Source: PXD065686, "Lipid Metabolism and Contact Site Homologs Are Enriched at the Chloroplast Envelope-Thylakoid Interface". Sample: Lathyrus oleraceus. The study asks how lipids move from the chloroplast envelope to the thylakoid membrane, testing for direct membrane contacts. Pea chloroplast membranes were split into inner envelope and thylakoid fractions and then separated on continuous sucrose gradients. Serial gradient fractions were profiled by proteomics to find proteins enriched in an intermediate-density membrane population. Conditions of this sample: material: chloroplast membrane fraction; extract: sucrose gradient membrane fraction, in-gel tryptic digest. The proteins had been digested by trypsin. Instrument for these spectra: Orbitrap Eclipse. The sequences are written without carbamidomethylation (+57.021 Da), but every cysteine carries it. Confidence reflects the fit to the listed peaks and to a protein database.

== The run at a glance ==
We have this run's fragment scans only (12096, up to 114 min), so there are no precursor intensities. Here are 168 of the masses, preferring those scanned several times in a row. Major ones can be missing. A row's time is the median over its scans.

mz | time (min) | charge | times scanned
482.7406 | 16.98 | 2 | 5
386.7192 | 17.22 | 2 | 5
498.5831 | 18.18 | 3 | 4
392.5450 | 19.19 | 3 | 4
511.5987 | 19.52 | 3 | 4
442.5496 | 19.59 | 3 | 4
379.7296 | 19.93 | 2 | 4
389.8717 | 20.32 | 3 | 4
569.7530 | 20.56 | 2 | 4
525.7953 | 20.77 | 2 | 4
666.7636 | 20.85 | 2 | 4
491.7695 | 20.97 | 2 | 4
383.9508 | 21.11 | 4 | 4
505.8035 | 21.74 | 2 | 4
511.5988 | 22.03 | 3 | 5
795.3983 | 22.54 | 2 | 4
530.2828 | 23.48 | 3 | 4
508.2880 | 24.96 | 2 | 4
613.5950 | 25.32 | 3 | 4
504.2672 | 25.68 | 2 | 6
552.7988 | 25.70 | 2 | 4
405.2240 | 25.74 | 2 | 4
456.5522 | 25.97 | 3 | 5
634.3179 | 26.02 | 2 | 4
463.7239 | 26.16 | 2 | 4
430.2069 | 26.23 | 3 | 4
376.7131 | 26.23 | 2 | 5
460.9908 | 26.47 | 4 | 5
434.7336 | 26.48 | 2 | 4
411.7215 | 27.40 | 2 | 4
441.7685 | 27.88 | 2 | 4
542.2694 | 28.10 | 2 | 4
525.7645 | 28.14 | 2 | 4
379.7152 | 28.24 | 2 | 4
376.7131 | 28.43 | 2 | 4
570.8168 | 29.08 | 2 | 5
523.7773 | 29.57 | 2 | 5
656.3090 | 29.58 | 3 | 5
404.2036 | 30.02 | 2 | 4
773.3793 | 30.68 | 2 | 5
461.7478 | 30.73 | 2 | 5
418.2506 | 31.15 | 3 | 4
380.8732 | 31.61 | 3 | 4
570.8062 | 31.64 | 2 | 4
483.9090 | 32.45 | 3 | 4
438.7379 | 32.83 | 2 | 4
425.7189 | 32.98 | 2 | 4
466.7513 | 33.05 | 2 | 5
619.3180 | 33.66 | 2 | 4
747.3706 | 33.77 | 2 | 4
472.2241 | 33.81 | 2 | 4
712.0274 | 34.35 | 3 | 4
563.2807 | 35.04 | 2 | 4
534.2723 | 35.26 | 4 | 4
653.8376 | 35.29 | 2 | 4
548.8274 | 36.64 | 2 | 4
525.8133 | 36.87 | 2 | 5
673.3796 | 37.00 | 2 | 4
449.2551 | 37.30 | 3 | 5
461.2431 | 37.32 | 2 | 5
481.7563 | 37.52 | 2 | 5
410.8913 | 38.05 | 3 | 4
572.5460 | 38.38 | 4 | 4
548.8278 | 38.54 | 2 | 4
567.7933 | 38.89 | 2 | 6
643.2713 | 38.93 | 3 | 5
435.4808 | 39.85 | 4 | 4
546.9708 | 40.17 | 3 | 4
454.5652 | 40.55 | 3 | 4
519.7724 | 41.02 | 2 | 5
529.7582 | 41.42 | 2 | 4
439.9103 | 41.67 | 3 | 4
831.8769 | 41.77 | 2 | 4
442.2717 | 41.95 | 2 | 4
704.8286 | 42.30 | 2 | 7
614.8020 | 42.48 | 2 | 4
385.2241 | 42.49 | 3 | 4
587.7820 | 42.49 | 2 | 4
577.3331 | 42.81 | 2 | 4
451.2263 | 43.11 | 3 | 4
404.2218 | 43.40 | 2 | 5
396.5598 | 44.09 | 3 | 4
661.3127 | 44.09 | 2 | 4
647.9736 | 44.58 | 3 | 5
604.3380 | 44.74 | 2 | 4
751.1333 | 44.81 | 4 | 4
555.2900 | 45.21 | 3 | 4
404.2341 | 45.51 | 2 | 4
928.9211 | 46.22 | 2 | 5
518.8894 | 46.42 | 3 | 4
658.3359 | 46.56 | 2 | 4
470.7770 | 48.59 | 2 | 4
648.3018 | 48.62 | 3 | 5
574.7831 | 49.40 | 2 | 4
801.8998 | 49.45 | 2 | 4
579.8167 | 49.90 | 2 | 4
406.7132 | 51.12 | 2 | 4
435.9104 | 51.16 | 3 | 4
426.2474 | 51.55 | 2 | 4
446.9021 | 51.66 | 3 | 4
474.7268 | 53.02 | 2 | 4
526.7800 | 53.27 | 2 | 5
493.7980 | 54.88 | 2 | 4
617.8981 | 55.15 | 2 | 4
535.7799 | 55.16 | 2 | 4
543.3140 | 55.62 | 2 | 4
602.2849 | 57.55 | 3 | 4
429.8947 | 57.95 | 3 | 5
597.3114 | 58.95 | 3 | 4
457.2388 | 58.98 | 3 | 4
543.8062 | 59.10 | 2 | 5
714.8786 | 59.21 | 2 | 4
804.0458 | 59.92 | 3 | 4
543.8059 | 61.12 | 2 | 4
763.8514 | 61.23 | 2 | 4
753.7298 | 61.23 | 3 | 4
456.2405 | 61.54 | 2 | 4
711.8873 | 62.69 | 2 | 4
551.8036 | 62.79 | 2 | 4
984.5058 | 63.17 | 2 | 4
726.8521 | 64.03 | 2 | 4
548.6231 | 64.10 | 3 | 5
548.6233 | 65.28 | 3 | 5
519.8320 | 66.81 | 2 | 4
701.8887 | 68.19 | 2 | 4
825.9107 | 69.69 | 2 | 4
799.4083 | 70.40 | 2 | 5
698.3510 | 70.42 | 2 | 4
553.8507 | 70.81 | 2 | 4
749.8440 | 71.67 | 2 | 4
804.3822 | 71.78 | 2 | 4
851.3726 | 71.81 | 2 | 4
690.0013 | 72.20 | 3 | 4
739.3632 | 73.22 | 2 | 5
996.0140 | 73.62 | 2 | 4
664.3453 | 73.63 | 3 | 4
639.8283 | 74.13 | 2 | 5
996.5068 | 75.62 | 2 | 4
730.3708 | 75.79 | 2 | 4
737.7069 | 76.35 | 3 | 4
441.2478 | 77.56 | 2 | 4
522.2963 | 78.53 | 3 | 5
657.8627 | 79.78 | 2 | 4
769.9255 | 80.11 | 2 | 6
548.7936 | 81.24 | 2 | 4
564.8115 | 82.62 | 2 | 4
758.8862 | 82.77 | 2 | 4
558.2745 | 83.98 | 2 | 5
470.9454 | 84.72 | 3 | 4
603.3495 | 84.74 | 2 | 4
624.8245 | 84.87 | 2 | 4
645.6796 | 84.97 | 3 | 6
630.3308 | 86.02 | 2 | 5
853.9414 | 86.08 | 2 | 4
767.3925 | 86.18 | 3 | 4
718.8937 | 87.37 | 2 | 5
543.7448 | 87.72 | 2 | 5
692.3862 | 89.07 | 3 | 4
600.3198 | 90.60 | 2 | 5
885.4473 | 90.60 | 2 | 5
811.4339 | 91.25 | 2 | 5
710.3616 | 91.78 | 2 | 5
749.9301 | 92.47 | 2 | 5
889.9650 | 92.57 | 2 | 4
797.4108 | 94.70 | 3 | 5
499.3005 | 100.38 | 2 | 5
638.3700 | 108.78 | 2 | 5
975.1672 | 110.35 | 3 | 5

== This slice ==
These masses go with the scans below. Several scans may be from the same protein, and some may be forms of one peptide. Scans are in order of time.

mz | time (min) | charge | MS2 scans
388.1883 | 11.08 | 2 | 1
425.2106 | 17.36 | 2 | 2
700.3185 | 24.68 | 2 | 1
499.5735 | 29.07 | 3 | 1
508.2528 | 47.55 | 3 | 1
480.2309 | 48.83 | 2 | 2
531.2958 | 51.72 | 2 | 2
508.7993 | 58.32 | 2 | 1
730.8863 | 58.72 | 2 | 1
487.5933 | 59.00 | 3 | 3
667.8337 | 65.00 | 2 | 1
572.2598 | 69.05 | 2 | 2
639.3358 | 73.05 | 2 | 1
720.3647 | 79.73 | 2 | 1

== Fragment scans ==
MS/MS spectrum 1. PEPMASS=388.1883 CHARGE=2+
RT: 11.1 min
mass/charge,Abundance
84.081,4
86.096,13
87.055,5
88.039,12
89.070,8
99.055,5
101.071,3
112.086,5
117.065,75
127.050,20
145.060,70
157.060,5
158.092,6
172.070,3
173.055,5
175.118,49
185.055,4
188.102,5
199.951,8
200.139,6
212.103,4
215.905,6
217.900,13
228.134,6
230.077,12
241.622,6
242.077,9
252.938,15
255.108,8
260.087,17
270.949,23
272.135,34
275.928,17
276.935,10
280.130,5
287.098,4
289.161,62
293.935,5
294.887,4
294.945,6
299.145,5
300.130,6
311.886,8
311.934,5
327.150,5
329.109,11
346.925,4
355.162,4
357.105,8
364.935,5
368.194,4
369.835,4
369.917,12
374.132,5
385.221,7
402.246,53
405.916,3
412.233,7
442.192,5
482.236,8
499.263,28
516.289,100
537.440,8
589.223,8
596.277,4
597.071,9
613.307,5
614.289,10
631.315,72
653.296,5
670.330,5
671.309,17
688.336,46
Sequence: SGDNLNR [99%]
Peak annotations:
* 175.118 = y1
* 289.161 = y2
* 402.246 = y3
* 516.289 = y4
* 631.315 = y5
* 688.336 = y6
* 145.060 = b2
* 260.087 = b3
* 374.132 = b4
* 158.092 = y1-NH3
* 272.135 = y2-NH3
* 385.221 = y3-NH3
* 499.263 = y4-NH3
* 613.307 = y5-H2O
* 614.289 = y5-NH3
* 670.330 = y6-H2O
* 671.309 = y6-NH3
* 127.050 = b2-H2O
* 242.077 = b3-H2O
* 357.105 = b4-NH3
* 117.065 = a2
* 173.055 = int GD
* 200.139 = int NL-CO
* 228.134 = int NL
* 230.077 = int DN
* 287.098 = int GDN
* 86.096 = Imm-L/I
* 87.055 = Imm-N
* 88.039 = Imm-D
* 112.086 = Imm-R-NH3

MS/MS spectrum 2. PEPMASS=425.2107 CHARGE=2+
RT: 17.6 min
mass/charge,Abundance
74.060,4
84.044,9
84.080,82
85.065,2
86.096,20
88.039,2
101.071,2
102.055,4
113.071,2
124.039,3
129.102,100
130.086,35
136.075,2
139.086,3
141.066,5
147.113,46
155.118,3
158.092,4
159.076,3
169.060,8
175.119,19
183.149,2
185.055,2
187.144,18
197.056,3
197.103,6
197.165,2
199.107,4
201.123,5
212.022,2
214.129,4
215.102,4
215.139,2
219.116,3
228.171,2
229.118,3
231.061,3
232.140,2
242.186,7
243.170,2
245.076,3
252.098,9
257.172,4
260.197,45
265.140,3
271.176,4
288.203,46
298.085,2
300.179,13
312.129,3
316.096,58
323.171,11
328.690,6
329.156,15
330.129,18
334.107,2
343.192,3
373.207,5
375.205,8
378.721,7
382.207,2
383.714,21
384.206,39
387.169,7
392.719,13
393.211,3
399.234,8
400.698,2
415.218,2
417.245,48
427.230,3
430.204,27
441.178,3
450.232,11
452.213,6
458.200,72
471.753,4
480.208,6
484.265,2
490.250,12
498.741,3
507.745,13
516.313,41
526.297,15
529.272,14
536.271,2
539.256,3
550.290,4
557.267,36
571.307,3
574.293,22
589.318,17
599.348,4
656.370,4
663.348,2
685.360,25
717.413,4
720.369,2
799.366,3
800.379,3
Sequence: EGM[Oxidation]VELR [99%]
Peak annotations:
* 175.119 = y1
* 288.203 = y2
* 417.245 = y3
* 516.313 = y4
* 663.348 = y5
* 720.369 = y6
* 334.107 = b3
* 158.092 = y1-NH3
* 271.176 = y2-NH3
* 399.234 = y3-H2O
* 599.348 = y5-CH4SO
* 323.171 = y5-H2O 2+
* 656.370 = y6-CH4SO
* 169.060 = b2-H2O
* 316.096 = b3-H2O
* 102.055 = a1
* 159.076 = a2
* 393.211 = precursor-CH4SO 2+
* 84.044 = Imm-E-H2O
* 86.096 = Imm-L/I
Apparently also in the isolation window: GRDEVKVDDLK (3+, m/z 425.23): y1 147.113, b2 214.129, y2 260.197, b3 329.156, b4 458.200, y4 490.250, b5 557.267, y5 589.318, b6 685.360, y6 717.413

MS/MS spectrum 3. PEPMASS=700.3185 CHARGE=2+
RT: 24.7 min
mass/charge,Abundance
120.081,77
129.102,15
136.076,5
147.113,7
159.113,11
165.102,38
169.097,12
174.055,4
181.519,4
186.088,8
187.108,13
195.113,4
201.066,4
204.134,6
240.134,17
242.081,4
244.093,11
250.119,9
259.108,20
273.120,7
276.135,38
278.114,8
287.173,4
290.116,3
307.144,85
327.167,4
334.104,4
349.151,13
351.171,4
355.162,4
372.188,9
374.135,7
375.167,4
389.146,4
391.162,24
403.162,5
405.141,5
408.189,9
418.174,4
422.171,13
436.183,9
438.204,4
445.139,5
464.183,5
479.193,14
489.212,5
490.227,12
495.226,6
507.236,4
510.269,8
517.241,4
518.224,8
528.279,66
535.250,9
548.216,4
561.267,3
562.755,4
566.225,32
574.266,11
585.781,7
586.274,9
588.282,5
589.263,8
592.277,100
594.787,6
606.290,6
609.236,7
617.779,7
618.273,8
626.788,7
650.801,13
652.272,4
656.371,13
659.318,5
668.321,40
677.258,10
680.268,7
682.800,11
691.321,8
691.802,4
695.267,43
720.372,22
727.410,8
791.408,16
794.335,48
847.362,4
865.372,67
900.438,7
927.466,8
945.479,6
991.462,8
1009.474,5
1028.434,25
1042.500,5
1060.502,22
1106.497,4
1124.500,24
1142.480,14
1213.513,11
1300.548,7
Sequence: FQDW[Dioxidation]AKPGSM[Oxidation]GK [90%]
Peak annotations:
* 147.113 = y1
* 204.134 = y2
* 351.171 = y3
* 438.204 = y4
* 495.226 = y5
* 592.277 = y6
* 720.372 = y7
* 791.408 = y8
* 1009.474 = y9
* 1124.500 = y10
* 562.755 = y10 2+
* 626.788 = y11 2+
* 276.135 = b2
* 391.162 = b3
* 609.236 = b4
* 680.268 = b5
* 129.102 = y1-H2O
* 187.108 = y2-NH3
* 287.173 = y3-CH4SO
* 528.279 = y6-CH4SO
* 574.266 = y6-H2O
* 656.371 = y7-CH4SO
* 727.410 = y8-CH4SO
* 945.479 = y9-CH4SO
* 991.462 = y9-H2O
* 1060.502 = y10-CH4SO
* 1106.497 = y10-H2O
* 594.787 = y11-CH4SO 2+
* 617.779 = y11-H2O 2+
* 259.108 = b2-NH3
* 374.135 = b3-NH3
* 652.272 = a5
* 668.321 = precursor-CH4SO 2+
* 691.321 = precursor-H2O 2+
* 691.802 = precursor-NH3 2+
* 405.141 = int DW[Dioxidation]A
* 120.081 = Imm-F

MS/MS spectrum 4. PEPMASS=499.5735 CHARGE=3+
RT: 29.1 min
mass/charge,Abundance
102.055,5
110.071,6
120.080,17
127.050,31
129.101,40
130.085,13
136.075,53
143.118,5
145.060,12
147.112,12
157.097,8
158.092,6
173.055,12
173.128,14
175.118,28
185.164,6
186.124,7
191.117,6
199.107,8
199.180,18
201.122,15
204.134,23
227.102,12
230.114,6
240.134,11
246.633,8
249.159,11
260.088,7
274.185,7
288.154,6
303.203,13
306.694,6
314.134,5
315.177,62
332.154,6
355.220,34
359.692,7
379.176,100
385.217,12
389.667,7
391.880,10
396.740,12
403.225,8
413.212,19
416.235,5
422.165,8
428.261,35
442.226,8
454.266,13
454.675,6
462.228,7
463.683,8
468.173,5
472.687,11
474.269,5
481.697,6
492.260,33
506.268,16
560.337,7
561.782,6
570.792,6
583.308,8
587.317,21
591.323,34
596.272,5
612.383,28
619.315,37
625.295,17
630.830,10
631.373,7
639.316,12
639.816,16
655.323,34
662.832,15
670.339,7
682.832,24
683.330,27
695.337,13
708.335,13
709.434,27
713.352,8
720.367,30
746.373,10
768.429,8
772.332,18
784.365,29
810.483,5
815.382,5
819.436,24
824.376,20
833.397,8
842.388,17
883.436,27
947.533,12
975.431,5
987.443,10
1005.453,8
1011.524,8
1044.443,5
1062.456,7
Sequence: GDSPEKVEYIGM[Oxidation]R [99%]
Peak annotations:
* 175.118 = y1
* 379.176 = y3
* 492.260 = y4
* 246.633 = y4 2+
* 655.323 = y5
* 784.365 = y6
* 883.436 = y7
* 442.226 = y7 2+
* 1011.524 = y8
* 506.268 = y8 2+
* 570.792 = y9 2+
* 619.315 = y10 2+
* 413.212 = y10 3+
* 662.832 = y11 2+
* 173.055 = b2
* 260.088 = b3
* 713.352 = b7
* 842.388 = b8
* 1005.453 = b9
* 158.092 = y1-NH3
* 315.177 = y3-CH4SO
* 428.261 = y4-CH4SO
* 591.323 = y5-CH4SO
* 720.367 = y6-CH4SO
* 819.436 = y7-CH4SO
* 947.533 = y8-CH4SO
* 474.269 = y8-CH4SO 2+
* 561.782 = y9-H2O 2+
* 587.317 = y10-CH4SO 2+
* 630.830 = y11-CH4SO 2+
* 468.173 = b5-H2O
* 596.272 = b6-H2O
* 695.337 = b7-H2O
* 824.376 = b8-H2O
* 987.443 = b9-H2O
* 145.060 = a2
* 314.134 = int SPE
* 454.266 = int PEKV
* 583.308 = int PEKVE
* 746.373 = int PEKVEY
* 102.055 = Imm-E
* 136.075 = Imm-Y

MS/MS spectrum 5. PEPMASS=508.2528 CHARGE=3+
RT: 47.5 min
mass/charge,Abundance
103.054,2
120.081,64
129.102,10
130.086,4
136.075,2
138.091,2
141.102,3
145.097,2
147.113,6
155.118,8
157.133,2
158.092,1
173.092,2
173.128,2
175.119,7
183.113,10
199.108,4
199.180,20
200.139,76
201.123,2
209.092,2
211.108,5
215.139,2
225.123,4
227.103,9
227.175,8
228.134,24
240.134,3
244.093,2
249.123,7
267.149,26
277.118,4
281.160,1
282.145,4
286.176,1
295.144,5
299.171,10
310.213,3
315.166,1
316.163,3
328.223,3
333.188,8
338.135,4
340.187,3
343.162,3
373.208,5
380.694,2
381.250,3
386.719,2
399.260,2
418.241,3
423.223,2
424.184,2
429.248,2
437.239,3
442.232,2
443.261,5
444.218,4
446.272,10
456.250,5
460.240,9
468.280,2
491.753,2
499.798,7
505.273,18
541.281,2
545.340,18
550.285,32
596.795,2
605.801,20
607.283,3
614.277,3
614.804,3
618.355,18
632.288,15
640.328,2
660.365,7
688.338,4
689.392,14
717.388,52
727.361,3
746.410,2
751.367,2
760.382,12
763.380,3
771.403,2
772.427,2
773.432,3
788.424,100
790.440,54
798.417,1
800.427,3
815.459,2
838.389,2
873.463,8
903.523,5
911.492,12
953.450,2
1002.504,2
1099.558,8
Sequence: FFEPEIKGDSPEK [99%]
Peak annotations:
* 147.113 = y1
* 373.208 = y3
* 460.240 = y4
* 632.288 = y6
* 760.382 = y7
* 380.694 = y7 2+
* 873.463 = y8
* 437.239 = y8 2+
* 1002.504 = y9
* 1099.558 = y10
* 550.285 = y10 2+
* 614.804 = y11 2+
* 688.338 = y12 2+
* 295.144 = b2
* 424.184 = b3
* 129.102 = y1-H2O
* 130.086 = y1-NH3
* 442.232 = y4-H2O
* 614.277 = y6-H2O
* 541.281 = y10-H2O 2+
* 605.801 = y11-H2O 2+
* 267.149 = a2
* 340.187 = int PEI
* 468.280 = int PEIK
* 640.328 = int PEIKGD
* 120.081 = Imm-F
Apparently also in the isolation window: LLTAISSGVR (2+, m/z 508.81): y1 175.119, b2 227.175, b3 328.223, b4 399.260, y4 418.241, y5 505.273, y6 618.355, y7 689.392, y8 790.440, y9 903.523

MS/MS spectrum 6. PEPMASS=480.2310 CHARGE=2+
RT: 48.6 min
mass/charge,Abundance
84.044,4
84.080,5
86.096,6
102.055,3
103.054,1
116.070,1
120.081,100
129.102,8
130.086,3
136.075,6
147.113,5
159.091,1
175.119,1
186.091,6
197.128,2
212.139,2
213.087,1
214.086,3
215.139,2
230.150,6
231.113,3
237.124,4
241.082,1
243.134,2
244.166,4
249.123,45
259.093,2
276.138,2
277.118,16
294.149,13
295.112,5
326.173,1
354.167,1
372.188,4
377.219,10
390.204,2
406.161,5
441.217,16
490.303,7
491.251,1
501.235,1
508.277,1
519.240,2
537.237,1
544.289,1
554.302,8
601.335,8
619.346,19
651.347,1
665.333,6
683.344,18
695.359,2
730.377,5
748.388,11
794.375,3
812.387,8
Sequence: FEEIFM[Oxidation]K [99%]
Peak annotations:
* 147.113 = y1
* 294.149 = y2
* 441.217 = y3
* 554.302 = y4
* 683.344 = y5
* 812.387 = y6
* 277.118 = b2
* 406.161 = b3
* 519.240 = b4
* 129.102 = y1-H2O
* 130.086 = y1-NH3
* 230.150 = y2-CH4SO
* 276.138 = y2-H2O
* 377.219 = y3-CH4SO
* 490.303 = y4-CH4SO
* 619.346 = y5-CH4SO
* 665.333 = y5-H2O
* 748.388 = y6-CH4SO
* 794.375 = y6-H2O
* 501.235 = b4-H2O
* 249.123 = a2
* 491.251 = a4
* 215.139 = int EI-CO
* 241.082 = int EE-H2O
* 243.134 = int EI
* 259.093 = int EE
* 295.112 = int FM[Oxidation]
* 390.204 = int EIF
* 537.237 = int EIFM[Oxidation]
* 84.044 = Imm-E-H2O
* 84.080 = Imm-K-NH3
* 86.096 = Imm-L/I
* 102.055 = Imm-E
* 120.081 = Imm-F

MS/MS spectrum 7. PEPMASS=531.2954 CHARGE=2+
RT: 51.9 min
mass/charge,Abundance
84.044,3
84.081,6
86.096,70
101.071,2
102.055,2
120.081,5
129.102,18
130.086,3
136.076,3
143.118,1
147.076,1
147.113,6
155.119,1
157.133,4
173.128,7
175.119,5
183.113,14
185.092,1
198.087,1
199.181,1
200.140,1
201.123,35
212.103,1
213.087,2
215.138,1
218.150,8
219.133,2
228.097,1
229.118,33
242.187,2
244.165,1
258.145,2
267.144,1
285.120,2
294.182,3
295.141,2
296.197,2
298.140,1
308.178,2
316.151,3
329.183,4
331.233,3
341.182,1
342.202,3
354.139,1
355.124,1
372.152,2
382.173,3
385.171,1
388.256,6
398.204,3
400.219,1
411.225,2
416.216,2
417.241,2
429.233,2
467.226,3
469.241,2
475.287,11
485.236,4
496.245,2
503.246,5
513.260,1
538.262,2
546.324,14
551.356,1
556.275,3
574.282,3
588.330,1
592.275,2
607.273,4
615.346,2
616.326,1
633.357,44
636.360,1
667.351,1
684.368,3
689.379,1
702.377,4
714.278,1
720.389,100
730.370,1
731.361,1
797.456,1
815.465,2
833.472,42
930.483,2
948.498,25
Sequence: LDISSASGLAK [99%]
Peak annotations:
* 147.113 = y1
* 218.150 = y2
* 331.233 = y3
* 388.256 = y4
* 475.287 = y5
* 546.324 = y6
* 633.357 = y7
* 720.389 = y8
* 833.472 = y9
* 417.241 = y9 2+
* 948.498 = y10
* 229.118 = b2
* 342.202 = b3
* 429.233 = b4
* 731.361 = b8
* 129.102 = y1-H2O
* 130.086 = y1-NH3
* 200.140 = y2-H2O
* 615.346 = y7-H2O
* 616.326 = y7-NH3
* 308.178 = y7-H2O 2+
* 702.377 = y8-H2O
* 815.465 = y9-H2O
* 930.483 = y10-H2O
* 411.225 = b4-H2O
* 201.123 = a2
* 258.145 = int SGL
* 298.140 = int DIS-H2O
* 316.151 = int DIS
* 329.183 = int ASGL
* 84.081 = Imm-K-NH3
* 86.096 = Imm-L/I

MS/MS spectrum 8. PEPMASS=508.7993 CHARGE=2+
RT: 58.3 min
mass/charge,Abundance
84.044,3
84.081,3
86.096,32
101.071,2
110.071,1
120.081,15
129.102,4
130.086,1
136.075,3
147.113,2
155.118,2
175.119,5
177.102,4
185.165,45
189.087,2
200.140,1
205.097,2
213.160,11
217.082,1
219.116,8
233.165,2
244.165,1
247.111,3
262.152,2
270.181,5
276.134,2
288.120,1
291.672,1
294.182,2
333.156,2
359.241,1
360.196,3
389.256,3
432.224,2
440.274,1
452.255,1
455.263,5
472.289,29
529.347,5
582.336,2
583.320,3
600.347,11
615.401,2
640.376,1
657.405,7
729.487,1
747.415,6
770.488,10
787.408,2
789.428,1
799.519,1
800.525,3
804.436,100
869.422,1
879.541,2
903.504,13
Sequence: IVGFQPLSR [99%]
Peak annotations:
* 175.119 = y1
* 262.152 = y2
* 472.289 = y4
* 600.347 = y5
* 747.415 = y6
* 804.436 = y7
* 903.504 = y8
* 452.255 = y8 2+
* 213.160 = b2
* 270.181 = b3
* 455.263 = y4-NH3
* 582.336 = y5-H2O
* 583.320 = y5-NH3
* 291.672 = y5-H2O 2+
* 787.408 = y7-NH3
* 185.165 = a2
* 177.102 = int GF-CO
* 205.097 = int GF
* 276.134 = int FQ
* 333.156 = int GFQ
* 432.224 = int VGFQ
* 84.044 = Imm-Q-NH3
* 86.096 = Imm-L/I
* 101.071 = Imm-Q
* 120.081 = Imm-F

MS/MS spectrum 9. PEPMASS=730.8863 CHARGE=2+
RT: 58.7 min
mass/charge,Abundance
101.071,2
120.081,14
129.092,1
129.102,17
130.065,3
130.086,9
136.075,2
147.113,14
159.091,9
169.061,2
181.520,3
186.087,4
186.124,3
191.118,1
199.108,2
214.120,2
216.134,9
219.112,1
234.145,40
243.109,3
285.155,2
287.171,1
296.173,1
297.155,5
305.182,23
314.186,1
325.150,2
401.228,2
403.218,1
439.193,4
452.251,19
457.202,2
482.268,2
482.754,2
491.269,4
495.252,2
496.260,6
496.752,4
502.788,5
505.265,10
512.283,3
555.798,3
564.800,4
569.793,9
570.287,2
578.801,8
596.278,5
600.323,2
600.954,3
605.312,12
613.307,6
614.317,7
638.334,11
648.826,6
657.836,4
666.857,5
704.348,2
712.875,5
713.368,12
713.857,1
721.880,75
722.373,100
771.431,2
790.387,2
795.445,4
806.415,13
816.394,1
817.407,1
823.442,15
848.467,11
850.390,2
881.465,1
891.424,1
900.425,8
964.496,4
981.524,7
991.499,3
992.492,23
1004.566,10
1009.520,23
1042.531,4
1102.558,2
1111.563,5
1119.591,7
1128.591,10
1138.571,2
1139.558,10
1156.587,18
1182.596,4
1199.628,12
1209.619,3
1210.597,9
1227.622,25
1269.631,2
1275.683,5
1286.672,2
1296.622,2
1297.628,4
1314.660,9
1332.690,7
Sequence: QGGVDRPLWFASK [99%]
Peak annotations:
* 147.113 = y1
* 234.145 = y2
* 305.182 = y3
* 452.251 = y4
* 638.334 = y5
* 848.467 = y7
* 1004.566 = y8
* 502.788 = y8 2+
* 1119.591 = y9
* 1275.683 = y11
* 666.857 = y12 2+
* 186.087 = b2
* 243.109 = b3
* 457.202 = b5
* 613.307 = b6
* 823.442 = b8
* 1009.520 = b9
* 505.265 = b9 2+
* 1156.587 = b10
* 578.801 = b10 2+
* 1227.622 = b11
* 614.317 = b11 2+
* 1314.660 = b12
* 657.836 = b12 2+
* 129.102 = y1-H2O
* 130.086 = y1-NH3
* 216.134 = y2-H2O
* 287.171 = y3-H2O
* 1102.558 = y9-NH3
* 169.061 = b2-NH3
* 325.150 = b4-NH3
* 439.193 = b5-H2O
* 596.278 = b6-NH3
* 806.415 = b8-NH3
* 403.218 = b8-H2O 2+
* 992.492 = b9-NH3
* 496.260 = b9-H2O 2+
* 496.752 = b9-NH3 2+
* 1138.571 = b10-H2O
* 1139.558 = b10-NH3
* 569.793 = b10-H2O 2+
* 570.287 = b10-NH3 2+
* 1209.619 = b11-H2O
* 1210.597 = b11-NH3
* 605.312 = b11-H2O 2+
* 1297.628 = b12-NH3
* 648.826 = b12-H2O 2+
* 101.071 = a1
* 795.445 = a8
* 981.524 = a9
* 1128.591 = a10
* 1199.628 = a11
* 1286.672 = a12
* 721.880 = precursor-H2O 2+
* 722.373 = precursor-NH3 2+
* 191.118 = int FA-CO
* 214.120 = int GGV
* 219.112 = int FA
* 120.081 = Imm-F
* 159.091 = Imm-W

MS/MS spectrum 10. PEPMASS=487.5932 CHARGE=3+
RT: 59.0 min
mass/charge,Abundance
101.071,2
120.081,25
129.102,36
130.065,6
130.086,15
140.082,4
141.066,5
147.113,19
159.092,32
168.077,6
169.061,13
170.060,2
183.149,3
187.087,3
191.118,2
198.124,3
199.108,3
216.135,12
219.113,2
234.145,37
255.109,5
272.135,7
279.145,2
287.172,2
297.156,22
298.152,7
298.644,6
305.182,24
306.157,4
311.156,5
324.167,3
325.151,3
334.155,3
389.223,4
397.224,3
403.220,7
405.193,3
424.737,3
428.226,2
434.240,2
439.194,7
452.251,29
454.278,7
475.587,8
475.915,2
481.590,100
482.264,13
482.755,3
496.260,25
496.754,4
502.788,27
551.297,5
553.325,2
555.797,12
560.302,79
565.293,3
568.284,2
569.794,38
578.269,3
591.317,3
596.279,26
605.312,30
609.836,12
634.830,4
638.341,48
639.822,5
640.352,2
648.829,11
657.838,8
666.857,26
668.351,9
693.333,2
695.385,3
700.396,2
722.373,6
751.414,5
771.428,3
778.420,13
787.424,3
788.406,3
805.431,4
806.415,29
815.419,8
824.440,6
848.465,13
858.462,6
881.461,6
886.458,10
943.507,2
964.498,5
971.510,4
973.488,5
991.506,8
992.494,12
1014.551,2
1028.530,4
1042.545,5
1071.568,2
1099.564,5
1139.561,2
The same neutral mass as scan 9, at another charge and at about the same time. The peaks in common include scan 9's b12 2+, y1, y2, y3, y4, y7, y8 2+ and y12 2+.
Sequence: QGGVDRPLWFASK [99%]
Peak annotations:
* 147.113 = y1
* 234.145 = y2
* 305.182 = y3
* 452.251 = y4
* 751.414 = y6
* 848.465 = y7
* 424.737 = y7 2+
* 502.788 = y8 2+
* 560.302 = y9 2+
* 609.836 = y10 2+
* 666.857 = y12 2+
* 657.838 = b12 2+
* 129.102 = y1-H2O
* 130.086 = y1-NH3
* 216.135 = y2-H2O
* 287.172 = y3-H2O
* 434.240 = y4-H2O
* 311.156 = y5-NH3 2+
* 551.297 = y9-H2O 2+
* 168.077 = b2-H2O
* 169.061 = b2-NH3
* 324.167 = b4-H2O
* 325.151 = b4-NH3
* 439.194 = b5-H2O
* 596.279 = b6-NH3
* 298.152 = b6-H2O 2+
* 298.644 = b6-NH3 2+
* 693.333 = b7-NH3
* 805.431 = b8-H2O
* 806.415 = b8-NH3
* 403.220 = b8-H2O 2+
* 991.506 = b9-H2O
* 992.494 = b9-NH3
* 496.260 = b9-H2O 2+
* 496.754 = b9-NH3 2+
* 1139.561 = b10-NH3
* 569.794 = b10-H2O 2+
* 605.312 = b11-H2O 2+
* 648.829 = b12-H2O 2+
* 101.071 = a1
* 481.590 = precursor-H2O 3+
* 191.118 = int FA-CO
* 219.113 = int FA
* 272.135 = int DR
* 334.155 = int WF
* 397.224 = int PLW
* 405.193 = int WFA
* 428.226 = int GVDR
* 553.325 = int RPLW
* 120.081 = Imm-F
* 159.092 = Imm-W

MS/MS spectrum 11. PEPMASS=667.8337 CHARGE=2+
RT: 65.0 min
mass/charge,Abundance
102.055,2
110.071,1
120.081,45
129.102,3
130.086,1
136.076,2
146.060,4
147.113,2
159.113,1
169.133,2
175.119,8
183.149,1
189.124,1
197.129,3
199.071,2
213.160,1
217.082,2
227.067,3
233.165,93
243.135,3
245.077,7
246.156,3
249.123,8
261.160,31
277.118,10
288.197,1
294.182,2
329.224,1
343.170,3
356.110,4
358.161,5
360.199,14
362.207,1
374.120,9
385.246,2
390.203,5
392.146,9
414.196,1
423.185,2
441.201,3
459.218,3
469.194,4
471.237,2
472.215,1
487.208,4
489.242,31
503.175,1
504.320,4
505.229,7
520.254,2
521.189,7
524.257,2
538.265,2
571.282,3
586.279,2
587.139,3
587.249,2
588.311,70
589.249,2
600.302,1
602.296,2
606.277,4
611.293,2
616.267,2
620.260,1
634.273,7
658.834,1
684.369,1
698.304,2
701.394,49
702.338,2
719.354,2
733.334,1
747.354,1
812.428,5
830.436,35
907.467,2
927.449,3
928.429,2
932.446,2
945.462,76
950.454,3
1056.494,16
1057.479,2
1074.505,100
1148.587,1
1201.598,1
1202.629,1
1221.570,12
Sequence: LFEDEIVENAR [99%]
Peak annotations:
* 175.119 = y1
* 246.156 = y2
* 360.199 = y3
* 489.242 = y4
* 588.311 = y5
* 701.394 = y6
* 830.436 = y7
* 945.462 = y8
* 1074.505 = y9
* 1221.570 = y10
* 611.293 = y10 2+
* 261.160 = b2
* 390.203 = b3
* 505.229 = b4
* 634.273 = b5
* 747.354 = b6
* 343.170 = y3-NH3
* 472.215 = y4-NH3
* 571.282 = y5-NH3
* 684.369 = y6-NH3
* 812.428 = y7-H2O
* 927.449 = y8-H2O
* 928.429 = y8-NH3
* 1056.494 = y9-H2O
* 1057.479 = y9-NH3
* 616.267 = b5-H2O
* 233.165 = a2
* 362.207 = a3
* 606.277 = a5
* 658.834 = precursor-H2O 2+
* 213.160 = int IV
* 217.082 = int ED-CO
* 227.067 = int ED-H2O
* 243.135 = int EI
* 245.077 = int ED
* 249.123 = int FE-CO
* 277.118 = int FE
* 356.110 = int EDE-H2O
* 358.161 = int DEI
* 374.120 = int EDE
* 392.146 = int FED
* 414.196 = int VENA
* 521.189 = int FEDE
* 102.055 = Imm-E
* 120.081 = Imm-F

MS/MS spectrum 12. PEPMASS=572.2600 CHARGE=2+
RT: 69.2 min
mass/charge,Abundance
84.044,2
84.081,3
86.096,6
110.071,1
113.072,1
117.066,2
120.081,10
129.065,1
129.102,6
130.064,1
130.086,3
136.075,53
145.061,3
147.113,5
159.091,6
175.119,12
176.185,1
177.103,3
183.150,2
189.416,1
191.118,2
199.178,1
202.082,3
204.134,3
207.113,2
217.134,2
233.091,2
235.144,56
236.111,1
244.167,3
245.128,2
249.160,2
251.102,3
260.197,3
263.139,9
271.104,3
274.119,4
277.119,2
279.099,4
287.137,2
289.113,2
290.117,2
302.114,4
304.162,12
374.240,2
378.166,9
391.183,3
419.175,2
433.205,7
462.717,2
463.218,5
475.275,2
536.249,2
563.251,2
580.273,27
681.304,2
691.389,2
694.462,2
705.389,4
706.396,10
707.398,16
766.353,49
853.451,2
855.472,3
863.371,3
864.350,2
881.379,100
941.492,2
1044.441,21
Sequence: VYDWFEER [99%]
Peak annotations:
* 175.119 = y1
* 304.162 = y2
* 433.205 = y3
* 580.273 = y4
* 766.353 = y5
* 881.379 = y6
* 1044.441 = y7
* 263.139 = b2
* 378.166 = b3
* 287.137 = y2-NH3
* 863.371 = y6-H2O
* 864.350 = y6-NH3
* 245.128 = b2-H2O
* 235.144 = a2
* 563.251 = precursor-H2O 2+
* 251.102 = int YD-CO
* 274.119 = int DW-CO
* 277.119 = int FE
* 279.099 = int YD
* 302.114 = int DW
* 84.044 = Imm-E-H2O
* 120.081 = Imm-F
* 136.075 = Imm-Y
* 159.091 = Imm-W
Apparently also in the isolation window: SGGSFPSFGLGK (2+, m/z 570.79): b2 145.061, y1 147.113, b3 202.082, y2 204.134, b4 289.113, y4 374.240, y7 705.389

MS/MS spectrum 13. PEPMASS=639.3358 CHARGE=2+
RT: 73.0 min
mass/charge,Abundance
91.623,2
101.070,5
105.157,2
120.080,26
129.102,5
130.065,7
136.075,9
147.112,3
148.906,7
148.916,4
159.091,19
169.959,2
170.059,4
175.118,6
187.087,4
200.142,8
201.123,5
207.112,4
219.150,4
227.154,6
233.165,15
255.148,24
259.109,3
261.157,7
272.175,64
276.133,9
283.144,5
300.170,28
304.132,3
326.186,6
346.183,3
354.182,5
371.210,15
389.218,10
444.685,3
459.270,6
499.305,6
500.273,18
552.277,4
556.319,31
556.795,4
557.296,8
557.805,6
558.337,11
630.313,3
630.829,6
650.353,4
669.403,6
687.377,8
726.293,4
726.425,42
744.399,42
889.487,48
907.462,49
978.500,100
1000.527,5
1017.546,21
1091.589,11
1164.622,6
Sequence: WLAYGEVINGR [99%]
Peak annotations:
* 175.118 = y1
* 346.183 = y3
* 459.270 = y4
* 558.337 = y5
* 687.377 = y6
* 744.399 = y7
* 907.462 = y8
* 978.500 = y9
* 1091.589 = y10
* 300.170 = b2
* 371.210 = b3
* 272.175 = a2
* 630.829 = precursor-NH3 2+
* 136.075 = Imm-Y
* 159.091 = Imm-W

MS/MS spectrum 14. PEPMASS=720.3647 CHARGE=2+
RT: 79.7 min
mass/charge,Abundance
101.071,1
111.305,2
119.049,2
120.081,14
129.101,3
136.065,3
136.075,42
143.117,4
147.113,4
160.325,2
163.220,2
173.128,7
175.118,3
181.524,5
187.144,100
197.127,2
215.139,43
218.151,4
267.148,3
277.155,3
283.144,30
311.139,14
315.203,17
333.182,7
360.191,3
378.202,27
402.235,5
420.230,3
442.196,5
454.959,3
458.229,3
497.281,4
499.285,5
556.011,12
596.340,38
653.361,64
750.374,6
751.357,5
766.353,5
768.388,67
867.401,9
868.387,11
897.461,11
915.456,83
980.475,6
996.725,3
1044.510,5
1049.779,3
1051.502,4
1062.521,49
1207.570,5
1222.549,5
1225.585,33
Sequence: TLYFFN[Deamidated]GPPSPAK [99%]
Peak annotations:
* 147.113 = y1
* 218.151 = y2
* 315.203 = y3
* 402.235 = y4
* 499.285 = y5
* 596.340 = y6
* 653.361 = y7
* 768.388 = y8
* 915.456 = y9
* 458.229 = y9 2+
* 1062.521 = y10
* 1225.585 = y11
* 215.139 = b2
* 378.202 = b3
* 129.101 = y1-H2O
* 750.374 = y8-H2O
* 751.357 = y8-NH3
* 1044.510 = y10-H2O
* 1207.570 = y11-H2O
* 197.127 = b2-H2O
* 360.191 = b3-H2O
* 187.144 = a2
* 277.155 = int LY
* 283.144 = int YF-CO
* 311.139 = int YF
* 120.081 = Imm-F
* 136.075 = Imm-Y

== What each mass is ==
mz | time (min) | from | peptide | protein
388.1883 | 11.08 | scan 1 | SGDNLNR | glyceraldehyde-3-phosphate dehydrogenase (NADP(+)) (phosphorylating) (A0A9D4WKT7)
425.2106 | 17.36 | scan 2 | EGM[Oxidation]VELR | Protein TRIGALACTOSYLDIACYLGLYCEROL 4, chloroplastic (A0A9D5AVA2)
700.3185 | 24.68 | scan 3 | FQDW[Dioxidation]AKPGSM[Oxidation]GK | lhca3
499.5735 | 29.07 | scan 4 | GDSPEKVEYIGM[Oxidation]R | UOS1 (Q8S4X1)
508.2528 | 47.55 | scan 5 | FFEPEIKGDSPEK | UOS1 (Q8S4X1)
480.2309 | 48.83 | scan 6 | FEEIFM[Oxidation]K | Peroxygenase 4 (A0A9D4W514)
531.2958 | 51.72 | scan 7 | LDISSASGLAK | Protein TRIGALACTOSYLDIACYLGLYCEROL 4, chloroplastic (A0A9D5AVA2)
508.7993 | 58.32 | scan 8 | IVGFQPLSR | Uncharacterized protein (A0A9D5BQC6)
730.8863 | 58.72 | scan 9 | QGGVDRPLWFASK | lhca3
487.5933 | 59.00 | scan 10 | QGGVDRPLWFASK | lhca3
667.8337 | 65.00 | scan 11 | LFEDEIVENAR | Uncharacterized protein (A0A9D5BQC6)
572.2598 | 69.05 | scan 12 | VYDWFEER | petB
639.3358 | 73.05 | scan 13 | WLAYGEVINGR | lhca3
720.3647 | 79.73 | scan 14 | TLYFFN[Deamidated]GPPSPAK | UOS1 (Q8S4X1)

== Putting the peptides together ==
- Scans 2 and 7: 2 peptides of Protein TRIGALACTOSYLDIACYLGLYCEROL 4, chloroplastic (KIW84_046252, A0A9D5AVA2). These scans cover residues 362-372 and 457-463 of its 467 residues.
- Scans 3, 9, 10 and 13: 3 peptides of Chlorophyll a-b binding protein 3, chloroplastic (lhca3, Q32904). These scans cover residues 50-62, 97-107 and 173-184 of its 275 residues.
- Scans 4, 5 and 14: 3 peptides of UOS1 (Q8S4X1). These scans cover residues 110-122 and 242-261 of its 620 residues.
- Scans 8 and 11: 2 peptides of Uncharacterized protein (KIW84_015369, A0A9D5BQC6). These scans cover residues 274-284 and 546-554 of its 614 residues.